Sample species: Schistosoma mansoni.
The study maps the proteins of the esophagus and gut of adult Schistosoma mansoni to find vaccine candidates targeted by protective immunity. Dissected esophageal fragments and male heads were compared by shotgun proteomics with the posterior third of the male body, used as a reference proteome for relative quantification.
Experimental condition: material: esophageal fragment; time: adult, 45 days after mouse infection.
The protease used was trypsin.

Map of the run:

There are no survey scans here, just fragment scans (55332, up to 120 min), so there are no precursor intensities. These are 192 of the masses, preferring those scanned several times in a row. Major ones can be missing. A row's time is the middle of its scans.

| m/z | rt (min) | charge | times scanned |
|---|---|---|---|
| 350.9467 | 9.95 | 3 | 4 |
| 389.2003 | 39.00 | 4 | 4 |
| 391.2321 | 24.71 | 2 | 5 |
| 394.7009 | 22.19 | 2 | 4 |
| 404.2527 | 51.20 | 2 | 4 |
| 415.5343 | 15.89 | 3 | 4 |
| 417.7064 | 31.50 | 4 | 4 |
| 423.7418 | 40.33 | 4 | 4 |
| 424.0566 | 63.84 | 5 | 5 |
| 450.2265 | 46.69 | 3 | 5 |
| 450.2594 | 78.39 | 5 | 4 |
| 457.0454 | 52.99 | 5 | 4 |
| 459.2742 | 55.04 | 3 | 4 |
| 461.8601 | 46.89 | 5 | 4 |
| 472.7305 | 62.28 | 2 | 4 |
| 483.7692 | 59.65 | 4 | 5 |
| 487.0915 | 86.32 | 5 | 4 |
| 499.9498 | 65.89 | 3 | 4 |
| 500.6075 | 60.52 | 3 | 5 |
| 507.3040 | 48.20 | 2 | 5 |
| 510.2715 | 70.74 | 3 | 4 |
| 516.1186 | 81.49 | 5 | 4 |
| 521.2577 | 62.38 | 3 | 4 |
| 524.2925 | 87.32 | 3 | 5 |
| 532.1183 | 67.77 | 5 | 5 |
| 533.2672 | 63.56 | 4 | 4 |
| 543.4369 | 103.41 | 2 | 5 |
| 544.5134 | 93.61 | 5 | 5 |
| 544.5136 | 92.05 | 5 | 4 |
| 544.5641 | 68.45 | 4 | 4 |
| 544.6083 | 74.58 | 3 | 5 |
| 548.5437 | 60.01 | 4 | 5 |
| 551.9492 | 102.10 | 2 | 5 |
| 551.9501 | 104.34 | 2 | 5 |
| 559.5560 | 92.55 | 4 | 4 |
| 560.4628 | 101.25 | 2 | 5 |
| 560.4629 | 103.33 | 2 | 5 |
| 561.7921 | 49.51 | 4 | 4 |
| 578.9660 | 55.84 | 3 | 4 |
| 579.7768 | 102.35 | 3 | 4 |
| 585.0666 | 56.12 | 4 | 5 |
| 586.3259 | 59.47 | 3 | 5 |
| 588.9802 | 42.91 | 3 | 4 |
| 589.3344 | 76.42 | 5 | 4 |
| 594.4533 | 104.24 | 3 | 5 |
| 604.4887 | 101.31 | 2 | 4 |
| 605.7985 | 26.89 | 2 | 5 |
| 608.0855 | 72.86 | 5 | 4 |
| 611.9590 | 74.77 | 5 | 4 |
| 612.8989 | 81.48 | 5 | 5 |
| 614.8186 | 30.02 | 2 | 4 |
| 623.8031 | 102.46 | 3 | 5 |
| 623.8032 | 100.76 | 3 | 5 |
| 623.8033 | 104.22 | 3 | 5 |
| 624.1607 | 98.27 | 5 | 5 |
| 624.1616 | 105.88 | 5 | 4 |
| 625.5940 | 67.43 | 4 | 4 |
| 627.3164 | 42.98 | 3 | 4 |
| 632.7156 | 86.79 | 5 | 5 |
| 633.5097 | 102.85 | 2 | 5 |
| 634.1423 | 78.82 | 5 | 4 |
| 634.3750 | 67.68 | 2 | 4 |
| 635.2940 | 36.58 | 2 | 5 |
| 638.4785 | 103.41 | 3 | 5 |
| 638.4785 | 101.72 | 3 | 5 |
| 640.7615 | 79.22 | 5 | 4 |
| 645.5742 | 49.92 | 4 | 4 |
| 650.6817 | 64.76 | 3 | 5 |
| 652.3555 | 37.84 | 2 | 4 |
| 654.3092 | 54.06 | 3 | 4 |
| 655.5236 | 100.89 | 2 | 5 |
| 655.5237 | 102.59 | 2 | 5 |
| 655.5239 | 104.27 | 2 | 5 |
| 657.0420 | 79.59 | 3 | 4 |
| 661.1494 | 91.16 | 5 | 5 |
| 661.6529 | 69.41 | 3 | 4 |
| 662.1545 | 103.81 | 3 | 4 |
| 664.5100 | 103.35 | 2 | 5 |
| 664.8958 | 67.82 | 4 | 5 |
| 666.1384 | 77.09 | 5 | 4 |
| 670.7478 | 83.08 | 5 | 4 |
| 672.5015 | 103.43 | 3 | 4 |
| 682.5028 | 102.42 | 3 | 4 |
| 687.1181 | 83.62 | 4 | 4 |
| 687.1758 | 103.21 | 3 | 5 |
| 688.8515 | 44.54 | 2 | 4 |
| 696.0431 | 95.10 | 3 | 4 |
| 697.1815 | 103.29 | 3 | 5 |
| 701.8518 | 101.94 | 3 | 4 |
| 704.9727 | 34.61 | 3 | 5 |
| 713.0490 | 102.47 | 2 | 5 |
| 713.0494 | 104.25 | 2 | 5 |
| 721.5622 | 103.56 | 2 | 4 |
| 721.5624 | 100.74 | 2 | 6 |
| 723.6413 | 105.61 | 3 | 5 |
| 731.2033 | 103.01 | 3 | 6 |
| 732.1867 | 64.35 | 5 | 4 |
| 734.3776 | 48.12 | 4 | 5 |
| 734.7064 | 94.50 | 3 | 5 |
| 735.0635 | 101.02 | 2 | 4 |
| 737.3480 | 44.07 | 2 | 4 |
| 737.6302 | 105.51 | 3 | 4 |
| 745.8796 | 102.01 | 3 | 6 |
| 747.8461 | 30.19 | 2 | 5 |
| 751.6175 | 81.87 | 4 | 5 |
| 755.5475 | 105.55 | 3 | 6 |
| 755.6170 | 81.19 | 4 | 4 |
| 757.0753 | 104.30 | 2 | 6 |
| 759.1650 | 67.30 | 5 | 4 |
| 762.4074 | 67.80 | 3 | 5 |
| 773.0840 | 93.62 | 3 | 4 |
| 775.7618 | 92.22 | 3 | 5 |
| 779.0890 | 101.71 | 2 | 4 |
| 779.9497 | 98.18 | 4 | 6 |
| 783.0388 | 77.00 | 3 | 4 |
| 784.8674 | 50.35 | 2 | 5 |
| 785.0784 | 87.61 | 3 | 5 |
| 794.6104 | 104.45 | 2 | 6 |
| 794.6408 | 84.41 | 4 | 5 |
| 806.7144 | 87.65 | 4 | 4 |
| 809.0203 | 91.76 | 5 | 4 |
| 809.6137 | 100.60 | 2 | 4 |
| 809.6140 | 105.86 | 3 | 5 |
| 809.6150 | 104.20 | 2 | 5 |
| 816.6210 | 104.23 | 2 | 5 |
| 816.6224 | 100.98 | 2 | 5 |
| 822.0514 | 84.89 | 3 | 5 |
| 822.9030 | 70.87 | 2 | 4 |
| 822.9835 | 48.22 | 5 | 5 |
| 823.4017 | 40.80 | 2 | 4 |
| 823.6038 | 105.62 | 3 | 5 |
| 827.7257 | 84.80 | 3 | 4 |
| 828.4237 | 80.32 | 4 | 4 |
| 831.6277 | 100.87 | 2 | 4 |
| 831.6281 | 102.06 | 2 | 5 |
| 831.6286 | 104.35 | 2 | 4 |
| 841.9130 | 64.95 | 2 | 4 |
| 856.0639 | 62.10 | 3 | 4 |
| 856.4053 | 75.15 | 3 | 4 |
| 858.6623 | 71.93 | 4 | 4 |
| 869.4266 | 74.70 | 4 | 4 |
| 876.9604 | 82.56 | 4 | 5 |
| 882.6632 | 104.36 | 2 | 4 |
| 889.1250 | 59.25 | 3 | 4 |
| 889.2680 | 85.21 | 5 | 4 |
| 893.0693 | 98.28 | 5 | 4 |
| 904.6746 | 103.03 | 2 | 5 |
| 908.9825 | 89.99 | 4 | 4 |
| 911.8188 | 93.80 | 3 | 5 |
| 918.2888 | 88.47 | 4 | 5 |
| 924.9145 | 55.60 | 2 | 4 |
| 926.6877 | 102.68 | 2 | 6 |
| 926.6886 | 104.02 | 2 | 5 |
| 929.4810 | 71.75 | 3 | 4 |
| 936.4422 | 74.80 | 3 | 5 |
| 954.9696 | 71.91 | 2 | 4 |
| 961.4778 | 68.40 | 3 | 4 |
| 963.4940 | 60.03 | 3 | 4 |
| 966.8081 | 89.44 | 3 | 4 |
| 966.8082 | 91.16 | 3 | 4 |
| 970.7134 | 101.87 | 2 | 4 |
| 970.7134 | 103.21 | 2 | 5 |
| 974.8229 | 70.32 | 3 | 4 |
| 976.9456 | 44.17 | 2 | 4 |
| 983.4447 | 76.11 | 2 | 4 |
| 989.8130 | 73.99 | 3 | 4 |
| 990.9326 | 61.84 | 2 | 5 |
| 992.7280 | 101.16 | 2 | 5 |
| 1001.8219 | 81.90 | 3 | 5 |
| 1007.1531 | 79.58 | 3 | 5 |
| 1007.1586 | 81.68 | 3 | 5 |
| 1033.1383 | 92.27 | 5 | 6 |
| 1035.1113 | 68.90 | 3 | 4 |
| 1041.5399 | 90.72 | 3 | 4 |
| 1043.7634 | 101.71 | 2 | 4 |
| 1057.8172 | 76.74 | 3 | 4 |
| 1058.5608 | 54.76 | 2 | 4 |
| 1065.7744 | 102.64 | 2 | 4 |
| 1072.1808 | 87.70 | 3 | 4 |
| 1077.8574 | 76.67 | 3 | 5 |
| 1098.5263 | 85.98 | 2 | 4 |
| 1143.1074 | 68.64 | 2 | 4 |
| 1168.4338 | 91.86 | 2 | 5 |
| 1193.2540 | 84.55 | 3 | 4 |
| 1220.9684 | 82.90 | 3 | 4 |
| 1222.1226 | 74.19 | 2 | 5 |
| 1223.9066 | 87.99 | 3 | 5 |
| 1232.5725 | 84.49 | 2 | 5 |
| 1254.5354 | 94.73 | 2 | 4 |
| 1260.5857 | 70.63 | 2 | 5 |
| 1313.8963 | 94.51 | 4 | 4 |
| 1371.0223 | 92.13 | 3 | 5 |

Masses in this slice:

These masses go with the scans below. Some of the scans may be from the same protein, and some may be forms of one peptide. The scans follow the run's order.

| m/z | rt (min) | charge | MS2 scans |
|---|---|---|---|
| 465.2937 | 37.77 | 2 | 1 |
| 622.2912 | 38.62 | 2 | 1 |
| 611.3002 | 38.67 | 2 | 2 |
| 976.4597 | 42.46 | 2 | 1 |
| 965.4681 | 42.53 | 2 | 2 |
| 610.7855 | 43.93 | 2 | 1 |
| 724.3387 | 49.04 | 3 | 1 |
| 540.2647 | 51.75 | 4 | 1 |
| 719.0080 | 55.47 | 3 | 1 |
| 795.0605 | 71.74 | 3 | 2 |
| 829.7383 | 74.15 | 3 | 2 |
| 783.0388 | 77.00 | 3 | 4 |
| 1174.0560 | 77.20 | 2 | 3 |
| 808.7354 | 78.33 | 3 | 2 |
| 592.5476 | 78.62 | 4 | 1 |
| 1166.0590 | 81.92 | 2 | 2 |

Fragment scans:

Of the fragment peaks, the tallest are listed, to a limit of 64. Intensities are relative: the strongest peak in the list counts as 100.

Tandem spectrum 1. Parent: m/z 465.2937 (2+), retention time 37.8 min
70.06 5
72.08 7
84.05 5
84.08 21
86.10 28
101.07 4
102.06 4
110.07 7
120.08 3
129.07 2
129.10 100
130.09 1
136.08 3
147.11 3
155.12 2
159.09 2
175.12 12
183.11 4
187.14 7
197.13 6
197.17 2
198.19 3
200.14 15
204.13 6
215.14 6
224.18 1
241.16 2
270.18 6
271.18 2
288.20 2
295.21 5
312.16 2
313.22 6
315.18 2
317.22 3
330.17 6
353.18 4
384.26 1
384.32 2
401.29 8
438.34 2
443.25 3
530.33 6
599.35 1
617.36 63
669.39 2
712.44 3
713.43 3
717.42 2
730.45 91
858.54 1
Peak assignments:
- 84.05: E-H2O immonium
- 84.08: K-NH3 immonium
- 86.10: L/I immonium
- 102.06: E immonium
- 175.12: y1
- 183.11: b2-NH3
- 200.14: b2
- 271.18: y2-NH3
- 288.20: y2
- 295.21: b3-H2O
- 312.16: int. LSE-H2O
- 313.22: b3
- 330.17: int. LSE
- 384.26: y3-NH3
- 401.29: y3
- 443.25: int. LSEL
- 530.33: y4
- 599.35: y5-H2O
- 617.36: y5
- 712.44: y6-H2O
- 713.43: y6-NH3
- 730.45: y6
- 858.54: y7
Proposed peptide: AKLSELLR (99%)

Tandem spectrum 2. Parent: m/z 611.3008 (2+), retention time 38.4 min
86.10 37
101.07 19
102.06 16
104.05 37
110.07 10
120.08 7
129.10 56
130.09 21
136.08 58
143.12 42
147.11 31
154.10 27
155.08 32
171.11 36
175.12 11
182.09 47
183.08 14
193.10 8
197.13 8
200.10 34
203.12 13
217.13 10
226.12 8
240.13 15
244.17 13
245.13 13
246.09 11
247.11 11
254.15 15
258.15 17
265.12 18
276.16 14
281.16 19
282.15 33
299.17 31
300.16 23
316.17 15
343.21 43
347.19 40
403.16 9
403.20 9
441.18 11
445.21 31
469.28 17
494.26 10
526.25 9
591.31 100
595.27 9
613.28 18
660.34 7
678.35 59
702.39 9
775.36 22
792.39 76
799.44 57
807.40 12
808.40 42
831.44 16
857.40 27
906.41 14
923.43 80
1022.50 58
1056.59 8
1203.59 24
Peak assignments:
- 101.07: a1
- 102.06: E immonium
- 104.05: M immonium
- 120.08: F immonium
- 129.10: y1-H2O
- 130.09: y1-NH3
- 143.12: int. AV-CO
- 147.11: y1
- 171.11: int. AV
- 182.09: b2-H2O
- 183.08: b2-NH3
- 200.10: b2
- 217.13: int. PF-CO
- 245.13: int. PF
- 246.09: int. MN
- 258.15: y2-H2O
- 276.16: y2
- 281.16: b3-H2O
- 282.15: b3-NH3
- 299.17: b3
- 316.17: int. PFA
- 347.19: y3
- 403.20: int. SPFA
- 445.21: int. PFAE
- 494.26: y4
- 526.25: b5-H2O
- 591.31: y5
- 613.28: b6-H2O
- 660.34: y6-H2O
- 678.35: y6
- 775.36: y7-NH3
- 792.39: y7
- 857.40: b8-H2O
- 906.41: y8-NH3
- 923.43: y8
- 1022.50: y9
Proposed peptide: QAVMNSPFAEK (99%)

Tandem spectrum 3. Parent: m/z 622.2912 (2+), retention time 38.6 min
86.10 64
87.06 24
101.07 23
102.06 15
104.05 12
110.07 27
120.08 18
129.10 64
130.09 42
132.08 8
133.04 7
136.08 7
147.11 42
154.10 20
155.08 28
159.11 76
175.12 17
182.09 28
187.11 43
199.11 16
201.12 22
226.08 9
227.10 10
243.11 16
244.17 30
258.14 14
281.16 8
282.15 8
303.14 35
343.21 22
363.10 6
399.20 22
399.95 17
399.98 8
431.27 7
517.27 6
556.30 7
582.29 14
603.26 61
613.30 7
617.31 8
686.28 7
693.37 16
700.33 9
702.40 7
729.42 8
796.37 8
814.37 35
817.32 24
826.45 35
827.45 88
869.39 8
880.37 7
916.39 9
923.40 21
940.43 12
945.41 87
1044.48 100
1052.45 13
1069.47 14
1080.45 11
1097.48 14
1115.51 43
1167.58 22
Relative to scan 2, the neutral mass is about 21.98 Da heavier. Shared peaks include scan 2's y1. Moved by the same mass: scan 2's y5 to 613.30, y6 to 700.33, y7 to 814.37, y8 to 945.41, y9 to 1044.48.
Peak assignments:
- 87.06: N immonium
- 101.07: a1
- 104.05: M immonium
- 120.08: F immonium
- 129.10: y1-H2O
- 130.09: y1-NH3
- 147.11: y1
- 182.09: b2-H2O
- 281.16: b3-H2O
- 282.15: b3-NH3
- 613.30: y5
- 700.33: y6
- 796.37: y7-H2O
- 814.37: y7
- 945.41: y8
- 1044.48: y9
- 1069.47: a10
- 1080.45: b10-NH3
- 1097.48: b10
- 1115.51: y10
Proposed peptide: QAVMNSPFAEK plus a sodium ion in place of a proton (+21.982 Da), site not determined (90%)

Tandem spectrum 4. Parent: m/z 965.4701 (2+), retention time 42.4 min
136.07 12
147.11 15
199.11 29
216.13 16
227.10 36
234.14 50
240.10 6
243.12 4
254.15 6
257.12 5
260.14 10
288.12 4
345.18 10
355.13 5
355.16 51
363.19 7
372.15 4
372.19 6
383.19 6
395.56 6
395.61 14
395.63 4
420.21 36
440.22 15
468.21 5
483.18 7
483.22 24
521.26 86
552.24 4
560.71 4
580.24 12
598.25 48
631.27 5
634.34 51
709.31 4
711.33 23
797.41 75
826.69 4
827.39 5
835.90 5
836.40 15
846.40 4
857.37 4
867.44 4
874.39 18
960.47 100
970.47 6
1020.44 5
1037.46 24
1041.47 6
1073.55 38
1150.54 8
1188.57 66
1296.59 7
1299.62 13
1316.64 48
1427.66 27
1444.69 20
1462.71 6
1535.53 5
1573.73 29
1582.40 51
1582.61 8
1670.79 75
Peak assignments:
- 136.07: Y immonium
- 147.11: y1
- 199.11: int. PE-CO
- 216.13: y2-H2O
- 227.10: int. PE
- 234.14: y2
- 243.12: b2-NH3
- 257.12: int. QQ
- 260.14: b2
- 288.12: int. TGE
- 345.18: y3-H2O
- 355.16: int. PEQ
- 363.19: y3
- 372.15: int. QQD
- 420.21: y4
- 440.22: int. IYY
- 483.22: int. PEQQ
- 521.26: y5
- 598.25: int. PEQQD
- 634.34: y6
- 711.33: int. PEQQDI
- 797.41: y7
- 827.39: y14-NH3++
- 835.90: y14++
- 960.47: y8
- 970.47: b8
- 1073.55: y9
- 1188.57: y10
- 1296.59: b10
- 1299.62: y11-NH3
- 1316.64: y11
- 1427.66: y12-NH3
- 1444.69: y12
- 1573.73: y13
- 1670.79: y14
Proposed peptide: MKPEQQDIYYITGESK (99%)

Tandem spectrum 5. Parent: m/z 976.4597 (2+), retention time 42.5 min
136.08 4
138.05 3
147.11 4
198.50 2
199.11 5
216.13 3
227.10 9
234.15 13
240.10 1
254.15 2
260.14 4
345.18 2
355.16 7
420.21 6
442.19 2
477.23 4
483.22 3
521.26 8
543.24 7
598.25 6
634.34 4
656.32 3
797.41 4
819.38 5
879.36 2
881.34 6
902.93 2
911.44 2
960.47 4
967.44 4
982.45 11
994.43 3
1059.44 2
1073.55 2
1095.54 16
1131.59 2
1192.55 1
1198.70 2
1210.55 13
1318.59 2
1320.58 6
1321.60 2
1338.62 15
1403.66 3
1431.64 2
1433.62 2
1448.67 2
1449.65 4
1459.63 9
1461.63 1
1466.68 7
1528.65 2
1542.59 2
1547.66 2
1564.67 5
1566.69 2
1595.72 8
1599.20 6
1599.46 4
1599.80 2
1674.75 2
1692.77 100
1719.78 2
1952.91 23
Against scan 4, the neutral mass is about 21.98 Da heavier. The peaks in common include scan 4's y1, y2, y4, y5, y6, y7, y8 and y9. Moved by the same mass: scan 4's b10 to 1318.59, y10 to 1210.55, y11 to 1338.62, y12 to 1466.68, y13 to 1595.72.
Peak assignments:
- 136.08: Y immonium
- 147.11: y1
- 199.11: int. PE-CO
- 216.13: y2-H2O
- 227.10: int. PE
- 234.15: y2
- 260.14: b2
- 345.18: y3-H2O
- 355.16: int. PEQ
- 420.21: y4
- 483.22: int. PEQQ
- 521.26: y5
- 634.34: y6
- 797.41: y7
- 879.36: b7
- 960.47: y8
- 967.44: parent-H2O++
- 1073.55: y9
- 1192.55: y10-H2O
- 1210.55: y10
- 1318.59: b10
- 1321.60: y11-NH3
- 1338.62: y11
- 1403.66: a11
- 1431.64: b11
- 1448.67: y12-H2O
- 1449.65: y12-NH3
- 1466.68: y12
- 1595.72: y13
- 1674.75: y14-H2O
- 1692.77: y14
Proposed peptide: MKPEQQDIYYITGESK + a sodium ion in place of a proton (+21.982 Da) (site open) (90%)

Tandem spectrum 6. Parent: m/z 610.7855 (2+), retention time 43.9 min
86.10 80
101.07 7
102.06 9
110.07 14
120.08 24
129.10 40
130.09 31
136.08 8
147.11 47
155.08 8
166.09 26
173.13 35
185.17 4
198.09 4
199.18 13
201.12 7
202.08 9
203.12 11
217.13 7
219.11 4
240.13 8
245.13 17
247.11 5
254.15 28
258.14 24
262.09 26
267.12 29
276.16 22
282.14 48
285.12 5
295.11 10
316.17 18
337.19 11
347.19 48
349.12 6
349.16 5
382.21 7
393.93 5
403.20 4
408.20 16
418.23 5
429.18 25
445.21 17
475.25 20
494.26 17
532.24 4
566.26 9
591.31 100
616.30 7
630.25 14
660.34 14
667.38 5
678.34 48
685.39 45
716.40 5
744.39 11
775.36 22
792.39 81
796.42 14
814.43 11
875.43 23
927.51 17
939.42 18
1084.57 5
Compared with scan 2, this peptide measures about 1.03 Da lighter. Shared peaks include that scan's y1, y2, y3, y4, y5, y6 and y7.
Peak assignments:
- 101.07: Q immonium
- 102.06: E immonium
- 120.08: F immonium
- 129.10: y1-H2O
- 130.09: y1-NH3
- 147.11: y1
- 155.08: a2
- 202.08: int. NS
- 217.13: int. PF-CO
- 219.11: int. FA
- 245.13: int. PF
- 247.11: int. VM[Oxidation]
- 254.15: a3
- 258.14: y2-H2O
- 262.09: int. M[Oxidation]N
- 276.16: y2
- 282.14: b3
- 316.17: int. PFA
- 347.19: y3
- 349.12: int. M[Oxidation]NS
- 403.20: int. SPFA
- 429.18: b4
- 445.21: int. PFAE
- 494.26: y4
- 566.26: b6-CH4SO
- 591.31: y5
- 630.25: b6
- 660.34: y6-H2O
- 678.34: y6
- 775.36: y7-NH3
- 792.39: y7
- 875.43: y8-CH4SO
- 939.42: y8
Proposed peptide: [Gln->pyro-Glu]-QAVM[Oxidation]NSPFAEK (99%)
Likely also present: M[Oxidation]FIEPLGPSSK (2+), giving b2 295.11, b3 408.20, y4 418.23, y5 475.25, y7 685.39, y8 814.43, y9 927.51

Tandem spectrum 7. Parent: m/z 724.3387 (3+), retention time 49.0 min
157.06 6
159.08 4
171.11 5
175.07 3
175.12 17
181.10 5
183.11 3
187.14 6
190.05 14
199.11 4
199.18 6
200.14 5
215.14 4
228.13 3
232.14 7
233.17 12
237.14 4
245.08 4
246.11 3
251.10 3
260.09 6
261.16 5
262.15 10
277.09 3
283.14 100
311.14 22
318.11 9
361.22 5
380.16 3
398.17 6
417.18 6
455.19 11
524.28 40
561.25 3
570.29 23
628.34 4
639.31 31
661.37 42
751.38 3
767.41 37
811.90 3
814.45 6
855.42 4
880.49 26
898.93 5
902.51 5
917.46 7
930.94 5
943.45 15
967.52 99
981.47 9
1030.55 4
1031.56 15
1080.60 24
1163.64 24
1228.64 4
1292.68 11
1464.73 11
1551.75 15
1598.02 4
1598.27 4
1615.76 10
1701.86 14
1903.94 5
Peak assignments:
- 157.06: int. SS-H2O
- 159.08: int. SA
- 175.07: int. SS
- 175.12: y1
- 245.08: int. DE
- 246.11: int. SSA
- 251.10: int. YS
- 260.09: int. SGD
- 262.15: y2
- 277.09: int. EM[Oxidation]
- 283.14: a2
- 311.14: b2
- 361.22: y3
- 380.16: b3-H2O
- 398.17: b3
- 524.28: y4
- 639.31: y5
- 767.41: y6
- 880.49: y7
- 898.93: y17-CH4SO++
- 930.94: y17++
- 967.52: y8
- 1080.60: y9
- 1163.64: y10-CH4SO
- 1292.68: y11-CH4SO
- 1464.73: y13-CH4SO
- 1615.76: y14
Proposed peptide: FYSSASGDEM[Oxidation]ISLKDYVSR (99%)

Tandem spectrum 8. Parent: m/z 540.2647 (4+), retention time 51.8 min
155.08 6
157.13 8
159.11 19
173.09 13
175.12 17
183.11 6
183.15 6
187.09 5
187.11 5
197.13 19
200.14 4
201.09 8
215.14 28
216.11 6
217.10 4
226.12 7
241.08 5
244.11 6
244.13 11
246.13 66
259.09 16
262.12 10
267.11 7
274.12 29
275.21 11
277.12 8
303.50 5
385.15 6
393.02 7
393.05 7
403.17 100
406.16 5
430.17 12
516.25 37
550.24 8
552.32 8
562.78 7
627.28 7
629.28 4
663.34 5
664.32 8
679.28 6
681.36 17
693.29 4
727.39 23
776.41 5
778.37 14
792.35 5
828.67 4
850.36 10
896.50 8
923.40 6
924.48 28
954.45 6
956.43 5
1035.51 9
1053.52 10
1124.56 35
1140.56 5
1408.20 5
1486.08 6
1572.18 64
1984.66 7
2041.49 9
Peak assignments:
- 173.09: int. AE-CO
- 201.09: int. AE
- 241.08: int. EE-H2O
- 244.13: int. DK
- 246.13: a2
- 259.09: int. EE
- 274.12: b2
- 275.21: y2
- 277.12: int. FE
- 385.15: b3-H2O
- 403.17: b3
- 406.16: int. FEE
- 516.25: b4
- 552.32: y4
- 562.78: y9++
- 663.34: y5-H2O
- 664.32: y5-NH3
- 681.36: y5
- 792.35: b6
- 924.48: y7
- 1035.51: y8-H2O
- 1053.52: y8
- 1124.56: y9
Proposed peptide: C[Carbamidomethyl]IELFEEIAEDKENYKK (99%)

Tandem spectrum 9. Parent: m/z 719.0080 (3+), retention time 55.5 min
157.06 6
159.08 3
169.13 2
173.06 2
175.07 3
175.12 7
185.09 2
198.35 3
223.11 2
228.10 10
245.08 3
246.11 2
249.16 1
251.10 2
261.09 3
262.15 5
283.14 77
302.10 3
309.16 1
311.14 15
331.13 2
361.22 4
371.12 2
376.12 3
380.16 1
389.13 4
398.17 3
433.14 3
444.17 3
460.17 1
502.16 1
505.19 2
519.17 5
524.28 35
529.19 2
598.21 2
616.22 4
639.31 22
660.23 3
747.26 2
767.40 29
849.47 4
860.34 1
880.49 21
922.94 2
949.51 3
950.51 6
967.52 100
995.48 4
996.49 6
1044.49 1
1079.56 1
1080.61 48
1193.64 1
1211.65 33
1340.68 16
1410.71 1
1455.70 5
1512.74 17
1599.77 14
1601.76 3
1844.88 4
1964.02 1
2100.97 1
Relative to scan 7, the neutral mass is about 15.99 Da lighter. Recurring here: scan 7's y2, y3, y4, y5, y6, y7, y8 and y9. Shifted by that mass, divided by the ion's charge: scan 7's y14 to 1599.77, y17++ to 922.94.
Peak assignments:
- 157.06: int. SS-H2O
- 159.08: int. SA
- 173.06: int. GD
- 175.07: int. SS
- 175.12: y1
- 223.11: int. YS-CO
- 228.10: int. SSA-H2O
- 245.08: int. DE
- 246.11: int. SSA
- 251.10: int. YS
- 261.09: int. EM
- 262.15: y2
- 283.14: a2
- 302.10: int. GDE
- 311.14: b2
- 331.13: int. ASGD
- 361.22: y3
- 376.12: int. DEM
- 380.16: b3-H2O
- 389.13: int. SGDE
- 398.17: b3
- 433.14: int. GDEM
- 524.28: y4
- 639.31: y5
- 767.40: y6
- 880.49: y7
- 922.94: y17++
- 949.51: y8-H2O
- 967.52: y8
- 1080.61: y9
- 1193.64: y10-H2O
- 1211.65: y10
- 1340.68: y11
- 1455.70: y12
- 1512.74: y13
- 1599.77: y14
- 1844.88: y17
Proposed peptide: FYSSASGDEMISLKDYVSR (99%)

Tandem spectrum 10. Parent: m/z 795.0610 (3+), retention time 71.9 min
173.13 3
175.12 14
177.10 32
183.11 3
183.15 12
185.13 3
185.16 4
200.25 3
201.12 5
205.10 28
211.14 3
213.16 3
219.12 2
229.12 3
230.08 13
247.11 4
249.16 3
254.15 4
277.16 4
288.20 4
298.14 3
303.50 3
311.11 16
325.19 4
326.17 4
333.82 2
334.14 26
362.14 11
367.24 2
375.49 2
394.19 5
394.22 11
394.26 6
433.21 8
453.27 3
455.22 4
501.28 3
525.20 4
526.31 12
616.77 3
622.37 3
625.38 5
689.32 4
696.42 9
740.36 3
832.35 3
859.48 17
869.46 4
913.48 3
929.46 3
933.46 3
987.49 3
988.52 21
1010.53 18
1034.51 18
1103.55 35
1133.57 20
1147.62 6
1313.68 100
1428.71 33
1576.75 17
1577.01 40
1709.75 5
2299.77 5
Peak assignments:
- 173.13: int. VT-CO
- 175.12: y1
- 177.10: a2
- 183.11: int. VT-H2O
- 183.15: int. PI-CO
- 185.16: int. VL-CO
- 201.12: int. VT
- 205.10: b2
- 211.14: int. PI
- 213.16: int. VL
- 219.12: int. M[Oxidation]V-CO
- 229.12: int. EV
- 247.11: int. M[Oxidation]V
- 249.16: int. LY-CO
- 277.16: int. LY
- 288.20: y2
- 311.11: int. YM[Oxidation]
- 326.17: int. DPI
- 334.14: b3
- 362.14: int. M[Oxidation]VD
- 433.21: b4
- 455.22: int. PIDE
- 525.20: int. YM[Oxidation]VD
- 526.31: y4
- 625.38: y5
- 689.32: int. PIDEYA
- 696.42: y6
- 859.48: y7
- 988.52: y8
- 1103.55: y9
- 1313.68: y11
- 1428.71: y12
Proposed peptide: GFEVLYM[Oxidation]VDPIDEYAVTHLR (99%)

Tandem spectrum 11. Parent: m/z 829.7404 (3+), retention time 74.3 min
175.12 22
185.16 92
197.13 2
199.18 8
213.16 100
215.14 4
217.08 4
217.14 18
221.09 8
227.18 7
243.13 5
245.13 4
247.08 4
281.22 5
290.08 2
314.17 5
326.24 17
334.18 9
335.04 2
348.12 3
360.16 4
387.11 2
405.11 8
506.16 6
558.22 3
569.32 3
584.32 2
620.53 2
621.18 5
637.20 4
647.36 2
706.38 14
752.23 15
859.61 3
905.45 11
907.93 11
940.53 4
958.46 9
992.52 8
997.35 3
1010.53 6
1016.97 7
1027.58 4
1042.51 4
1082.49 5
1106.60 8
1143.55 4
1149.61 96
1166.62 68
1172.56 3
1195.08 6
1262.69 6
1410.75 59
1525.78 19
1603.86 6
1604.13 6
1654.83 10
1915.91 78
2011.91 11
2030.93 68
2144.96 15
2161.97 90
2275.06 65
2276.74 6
Peak assignments:
- 185.16: a2
- 199.18: int. LI-CO
- 213.16: b2
- 217.08: int. DT
- 217.14: int. IM-CO
- 227.18: int. LI
- 245.13: int. IM
- 247.08: int. MD
- 290.08: int. C[Carbamidomethyl]E
- 326.24: b3
- 334.18: int. SFV
- 348.12: int. MDT
- 360.16: int. IMD
- 405.11: int. C[Carbamidomethyl]ED
- 506.16: int. DTC[Carbamidomethyl]E
- 907.93: y15++
- 940.53: y8
- 958.46: y16++
- 1149.61: y10-NH3
- 1166.62: y10
- 1262.69: y11-NH3
- 1410.75: y12
- 1525.78: y13
- 1654.83: y14
- 1915.91: y16
- 2030.93: y17
- 2144.96: y18-NH3
- 2161.97: y18
- 2275.06: y19
Proposed peptide: VLIMDTC[Carbamidomethyl]EDMIPEYLSFVRGV (99%)

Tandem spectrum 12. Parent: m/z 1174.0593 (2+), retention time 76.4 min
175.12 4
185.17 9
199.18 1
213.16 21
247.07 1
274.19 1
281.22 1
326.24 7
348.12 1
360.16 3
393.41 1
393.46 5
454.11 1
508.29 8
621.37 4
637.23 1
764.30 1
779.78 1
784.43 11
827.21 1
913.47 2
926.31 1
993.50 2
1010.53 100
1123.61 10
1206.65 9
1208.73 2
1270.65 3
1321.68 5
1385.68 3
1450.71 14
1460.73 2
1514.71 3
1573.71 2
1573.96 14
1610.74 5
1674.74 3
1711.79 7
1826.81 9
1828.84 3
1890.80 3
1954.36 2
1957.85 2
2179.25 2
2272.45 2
Relative to scan 11, the neutral mass is about 140.10 Da lighter. Shared peaks include that scan's b2 and b3. Shifted by that mass: that scan's y12 to 1270.65 (y10 here), y13 to 1385.68 (y11 here), y14 to 1514.71 (y12 here), y17 to 1890.80 (y15 here).
Peak assignments:
- 175.12: y1
- 185.17: a2
- 213.16: b2
- 247.07: int. MD
- 274.19: y2
- 326.24: b3
- 348.12: int. MDT
- 360.16: int. IMD
- 508.29: y4
- 621.37: y5
- 784.43: y6
- 913.47: y7
- 993.50: y8-NH3
- 1010.53: y8
- 1123.61: y9
- 1206.65: y10-CH4SO
- 1270.65: y10
- 1321.68: y11-CH4SO
- 1385.68: y11
- 1450.71: y12-CH4SO
- 1514.71: y12
- 1674.74: y13
- 1826.81: y15-CH4SO
- 1890.80: y15
Proposed peptide: VLIMDTC[Carbamidomethyl]EDM[Oxidation]IPEYLSFVR (99%)

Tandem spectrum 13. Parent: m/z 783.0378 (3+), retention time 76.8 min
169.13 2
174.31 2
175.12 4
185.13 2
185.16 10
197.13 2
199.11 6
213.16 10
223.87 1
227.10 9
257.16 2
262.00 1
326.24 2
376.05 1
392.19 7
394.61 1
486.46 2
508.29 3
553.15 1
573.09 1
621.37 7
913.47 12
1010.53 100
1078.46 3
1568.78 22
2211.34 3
The same neutral mass as scan 12, at another charge and at about the same time. Recurring here: scan 12's b2, b3, y1, y4, y5, y7 and y8.
Peak assignments:
- 175.12: y1
- 185.16: a2
- 199.11: int. PE-CO
- 213.16: b2
- 227.10: int. PE
- 257.16: y2-NH3
- 326.24: b3
- 508.29: y4
- 621.37: y5
- 913.47: y7
- 1010.53: y8
Proposed peptide: VLIMDTC[Carbamidomethyl]EDM[Oxidation]IPEYLSFVR (55%); or VLIM[Oxidation]DTC[Carbamidomethyl]EDMIPEYLSFVR (35%)
The fragments leave the site open.

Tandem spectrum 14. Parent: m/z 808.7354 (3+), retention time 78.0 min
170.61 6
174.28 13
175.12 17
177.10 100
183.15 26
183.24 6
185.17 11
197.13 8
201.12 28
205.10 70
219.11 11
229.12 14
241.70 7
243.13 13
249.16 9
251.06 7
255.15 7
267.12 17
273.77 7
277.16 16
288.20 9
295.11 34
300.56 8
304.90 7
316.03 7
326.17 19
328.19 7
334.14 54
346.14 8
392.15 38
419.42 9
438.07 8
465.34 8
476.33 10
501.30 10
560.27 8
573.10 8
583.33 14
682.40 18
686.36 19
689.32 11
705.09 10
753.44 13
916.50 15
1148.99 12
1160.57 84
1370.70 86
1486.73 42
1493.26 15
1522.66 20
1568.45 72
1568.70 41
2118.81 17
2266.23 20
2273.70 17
Compared with scan 10, the neutral mass is about 41.02 Da heavier. Recurring here: scan 10's b2, b3, y1 and y2.
Peak assignments:
- 175.12: y1
- 177.10: a2
- 201.12: int. VT
- 205.10: b2
- 229.12: int. EV
- 249.16: int. LY-CO
- 267.12: int. YM-CO
- 277.16: int. LY
- 288.20: y2
- 295.11: int. YM
- 326.17: int. DPI
- 334.14: b3
- 346.14: int. MVD
- 583.33: y4
- 682.40: y5
- 689.32: int. PIDEYA
- 753.44: y6
- 916.50: y7
- 1160.57: y9
- 1370.70: y11
Proposed peptide: GFEVLYMVDPIDEYAVTH[Carbamidomethyl]LR (75%)

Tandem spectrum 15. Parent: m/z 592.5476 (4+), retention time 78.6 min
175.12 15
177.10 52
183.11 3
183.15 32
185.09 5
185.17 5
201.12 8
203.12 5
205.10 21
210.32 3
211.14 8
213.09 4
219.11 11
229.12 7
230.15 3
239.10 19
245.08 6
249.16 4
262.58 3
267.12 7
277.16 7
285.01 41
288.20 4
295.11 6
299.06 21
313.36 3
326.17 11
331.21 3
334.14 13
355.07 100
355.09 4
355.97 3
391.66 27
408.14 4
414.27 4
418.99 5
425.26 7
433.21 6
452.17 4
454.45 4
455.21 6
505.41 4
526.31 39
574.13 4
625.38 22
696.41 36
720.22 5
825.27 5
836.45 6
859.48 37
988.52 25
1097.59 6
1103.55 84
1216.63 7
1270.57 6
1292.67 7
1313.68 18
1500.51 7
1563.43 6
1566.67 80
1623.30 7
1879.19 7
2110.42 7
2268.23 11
Against scan 10, the neutral mass is about 16.00 Da lighter. Recurring here: that scan's y2, y4, y5, y6, y7, y8, y9 and y11.
Peak assignments:
- 175.12: y1
- 177.10: a2
- 183.11: int. VT-H2O
- 183.15: int. PI-CO
- 185.09: int. DP-CO
- 201.12: int. VT
- 205.10: b2
- 211.14: int. PI
- 213.09: int. DP
- 229.12: int. EV
- 245.08: int. DE
- 249.16: int. LY-CO
- 267.12: int. YM-CO
- 277.16: int. LY
- 288.20: y2
- 295.11: int. YM
- 326.17: int. DPI
- 334.14: b3
- 425.26: y3
- 433.21: b4
- 455.21: int. PIDE
- 526.31: y4
- 625.38: y5
- 696.41: y6
- 859.48: y7
- 988.52: y8
- 1103.55: y9
- 1216.63: y10
- 1313.68: y11
Proposed peptide: GFEVLYMVDPIDEYAVTHLR (99%)

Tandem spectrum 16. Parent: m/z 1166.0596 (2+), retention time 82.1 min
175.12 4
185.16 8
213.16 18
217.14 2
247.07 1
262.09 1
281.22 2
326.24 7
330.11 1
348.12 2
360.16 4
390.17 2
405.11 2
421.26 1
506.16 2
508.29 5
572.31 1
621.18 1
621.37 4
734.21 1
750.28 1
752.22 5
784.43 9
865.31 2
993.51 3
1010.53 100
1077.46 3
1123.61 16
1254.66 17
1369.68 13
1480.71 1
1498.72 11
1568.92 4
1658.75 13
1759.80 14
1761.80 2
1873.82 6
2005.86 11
Against scan 12, the neutral mass is about 16.00 Da lighter. Recurring here: that scan's b2, b3, y1, y4, y5, y6, y8 and y9. Moved by the same mass: that scan's y10 to 1254.66, y11 to 1369.68, y12 to 1498.72, y13 to 1658.75.
Peak assignments:
- 175.12: y1
- 185.16: a2
- 213.16: b2
- 247.07: int. MD
- 262.09: int. TC[Carbamidomethyl]
- 326.24: b3
- 330.11: int. MDT-H2O
- 348.12: int. MDT
- 360.16: int. IMD
- 390.17: int. PEY
- 405.11: int. C[Carbamidomethyl]ED
- 421.26: y3
- 506.16: int. DTC[Carbamidomethyl]E
- 508.29: y4
- 572.31: b5
- 621.37: y5
- 784.43: y6
- 993.51: y8-NH3
- 1010.53: y8
- 1077.46: b9
- 1123.61: y9
- 1254.66: y10
- 1369.68: y11
- 1480.71: y12-H2O
- 1498.72: y12
- 1658.75: y13
- 1759.80: y14
- 2005.86: y16
Proposed peptide: VLIMDTC[Carbamidomethyl]EDMIPEYLSFVR (99%)

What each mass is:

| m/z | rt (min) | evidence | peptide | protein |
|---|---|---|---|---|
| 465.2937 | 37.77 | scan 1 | AKLSELLR | Putative heat shock protein (A0A3Q0KHG3) |
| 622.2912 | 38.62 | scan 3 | QAVMNSPFAEK, carrying a sodium ion in place of a proton (+21.982 Da) at an undetermined site | Putative heat shock protein (A0A3Q0KHG3) |
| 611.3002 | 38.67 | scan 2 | QAVMNSPFAEK | Putative heat shock protein (A0A3Q0KHG3) |
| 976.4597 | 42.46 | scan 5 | MKPEQQDIYYITGESK and a sodium ion in place of a proton (+21.982 Da), position not fixed by the fragments | Putative heat shock protein (A0A3Q0KHG3) |
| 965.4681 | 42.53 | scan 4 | MKPEQQDIYYITGESK | Putative heat shock protein (A0A3Q0KHG3) |
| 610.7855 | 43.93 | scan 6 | [Gln->pyro-Glu]-QAVM[Oxidation]NSPFAEK | Putative heat shock protein (A0A3Q0KHG3) |
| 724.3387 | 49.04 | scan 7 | FYSSASGDEM[Oxidation]ISLKDYVSR | Putative heat shock protein (A0A3Q0KHG3) |
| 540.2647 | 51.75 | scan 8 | C[Carbamidomethyl]IELFEEIAEDKENYKK | Putative heat shock protein (A0A3Q0KHG3) |
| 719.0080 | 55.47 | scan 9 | FYSSASGDEMISLKDYVSR | Putative heat shock protein (A0A3Q0KHG3) |
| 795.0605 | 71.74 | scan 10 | GFEVLYM[Oxidation]VDPIDEYAVTHLR | Putative heat shock protein (A0A3Q0KHG3) |
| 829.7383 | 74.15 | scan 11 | VLIMDTC[Carbamidomethyl]EDMIPEYLSFVRGV | Putative heat shock protein (A0A3Q0KHG3) |
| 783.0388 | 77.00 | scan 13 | VLIMDTC[Carbamidomethyl]EDM[Oxidation]IPEYLSFVR (site uncertain) | Putative heat shock protein (A0A3Q0KHG3) |
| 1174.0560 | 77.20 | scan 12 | VLIMDTC[Carbamidomethyl]EDM[Oxidation]IPEYLSFVR | Putative heat shock protein (A0A3Q0KHG3) |
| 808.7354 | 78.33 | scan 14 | GFEVLYMVDPIDEYAVTH[Carbamidomethyl]LR (uncertain) | Putative heat shock protein (A0A3Q0KHG3), if the peptide is right |
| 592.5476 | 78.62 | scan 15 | GFEVLYMVDPIDEYAVTHLR | Putative heat shock protein (A0A3Q0KHG3) |
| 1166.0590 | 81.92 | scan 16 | VLIMDTC[Carbamidomethyl]EDMIPEYLSFVR | Putative heat shock protein (A0A3Q0KHG3) |

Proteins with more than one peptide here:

- Scans 1, 2, 3, 4, 5, 6, 7, 8, 9, 10, 11, 12, 13, 15 and 16: 8 peptides of Putative heat shock protein (A0A3Q0KHG3). These scans cover residues 355-375, 407-423, 444-497 and 502-521 of its 718 residues. Scan 14 may belong here too.